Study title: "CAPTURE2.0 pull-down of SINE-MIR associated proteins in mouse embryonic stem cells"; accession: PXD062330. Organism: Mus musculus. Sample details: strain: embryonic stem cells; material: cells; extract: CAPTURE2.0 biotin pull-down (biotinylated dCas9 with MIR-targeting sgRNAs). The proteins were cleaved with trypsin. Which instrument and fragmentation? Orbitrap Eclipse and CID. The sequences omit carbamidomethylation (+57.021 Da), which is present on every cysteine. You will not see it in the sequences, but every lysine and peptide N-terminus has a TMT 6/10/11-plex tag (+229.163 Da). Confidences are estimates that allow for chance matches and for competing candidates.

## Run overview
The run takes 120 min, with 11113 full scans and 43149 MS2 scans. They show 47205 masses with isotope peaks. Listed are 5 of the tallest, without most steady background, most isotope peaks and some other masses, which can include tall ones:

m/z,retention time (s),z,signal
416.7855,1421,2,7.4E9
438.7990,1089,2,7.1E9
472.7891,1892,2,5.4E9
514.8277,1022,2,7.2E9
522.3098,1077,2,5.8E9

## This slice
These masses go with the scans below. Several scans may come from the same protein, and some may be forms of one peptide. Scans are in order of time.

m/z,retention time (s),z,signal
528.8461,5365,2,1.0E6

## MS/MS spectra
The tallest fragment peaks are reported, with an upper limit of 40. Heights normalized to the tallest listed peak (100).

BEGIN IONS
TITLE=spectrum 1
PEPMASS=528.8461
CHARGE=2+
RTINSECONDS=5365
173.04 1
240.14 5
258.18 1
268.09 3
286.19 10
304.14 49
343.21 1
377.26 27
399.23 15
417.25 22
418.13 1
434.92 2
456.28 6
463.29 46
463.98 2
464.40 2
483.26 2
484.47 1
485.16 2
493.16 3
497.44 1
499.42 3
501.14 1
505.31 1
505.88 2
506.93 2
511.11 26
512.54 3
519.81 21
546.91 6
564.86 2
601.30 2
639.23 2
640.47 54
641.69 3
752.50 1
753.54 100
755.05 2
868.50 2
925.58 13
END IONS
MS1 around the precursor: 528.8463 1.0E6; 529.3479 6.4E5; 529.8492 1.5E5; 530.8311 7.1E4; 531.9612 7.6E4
Peptide candidates: unknown

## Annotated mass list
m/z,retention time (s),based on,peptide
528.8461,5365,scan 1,unknown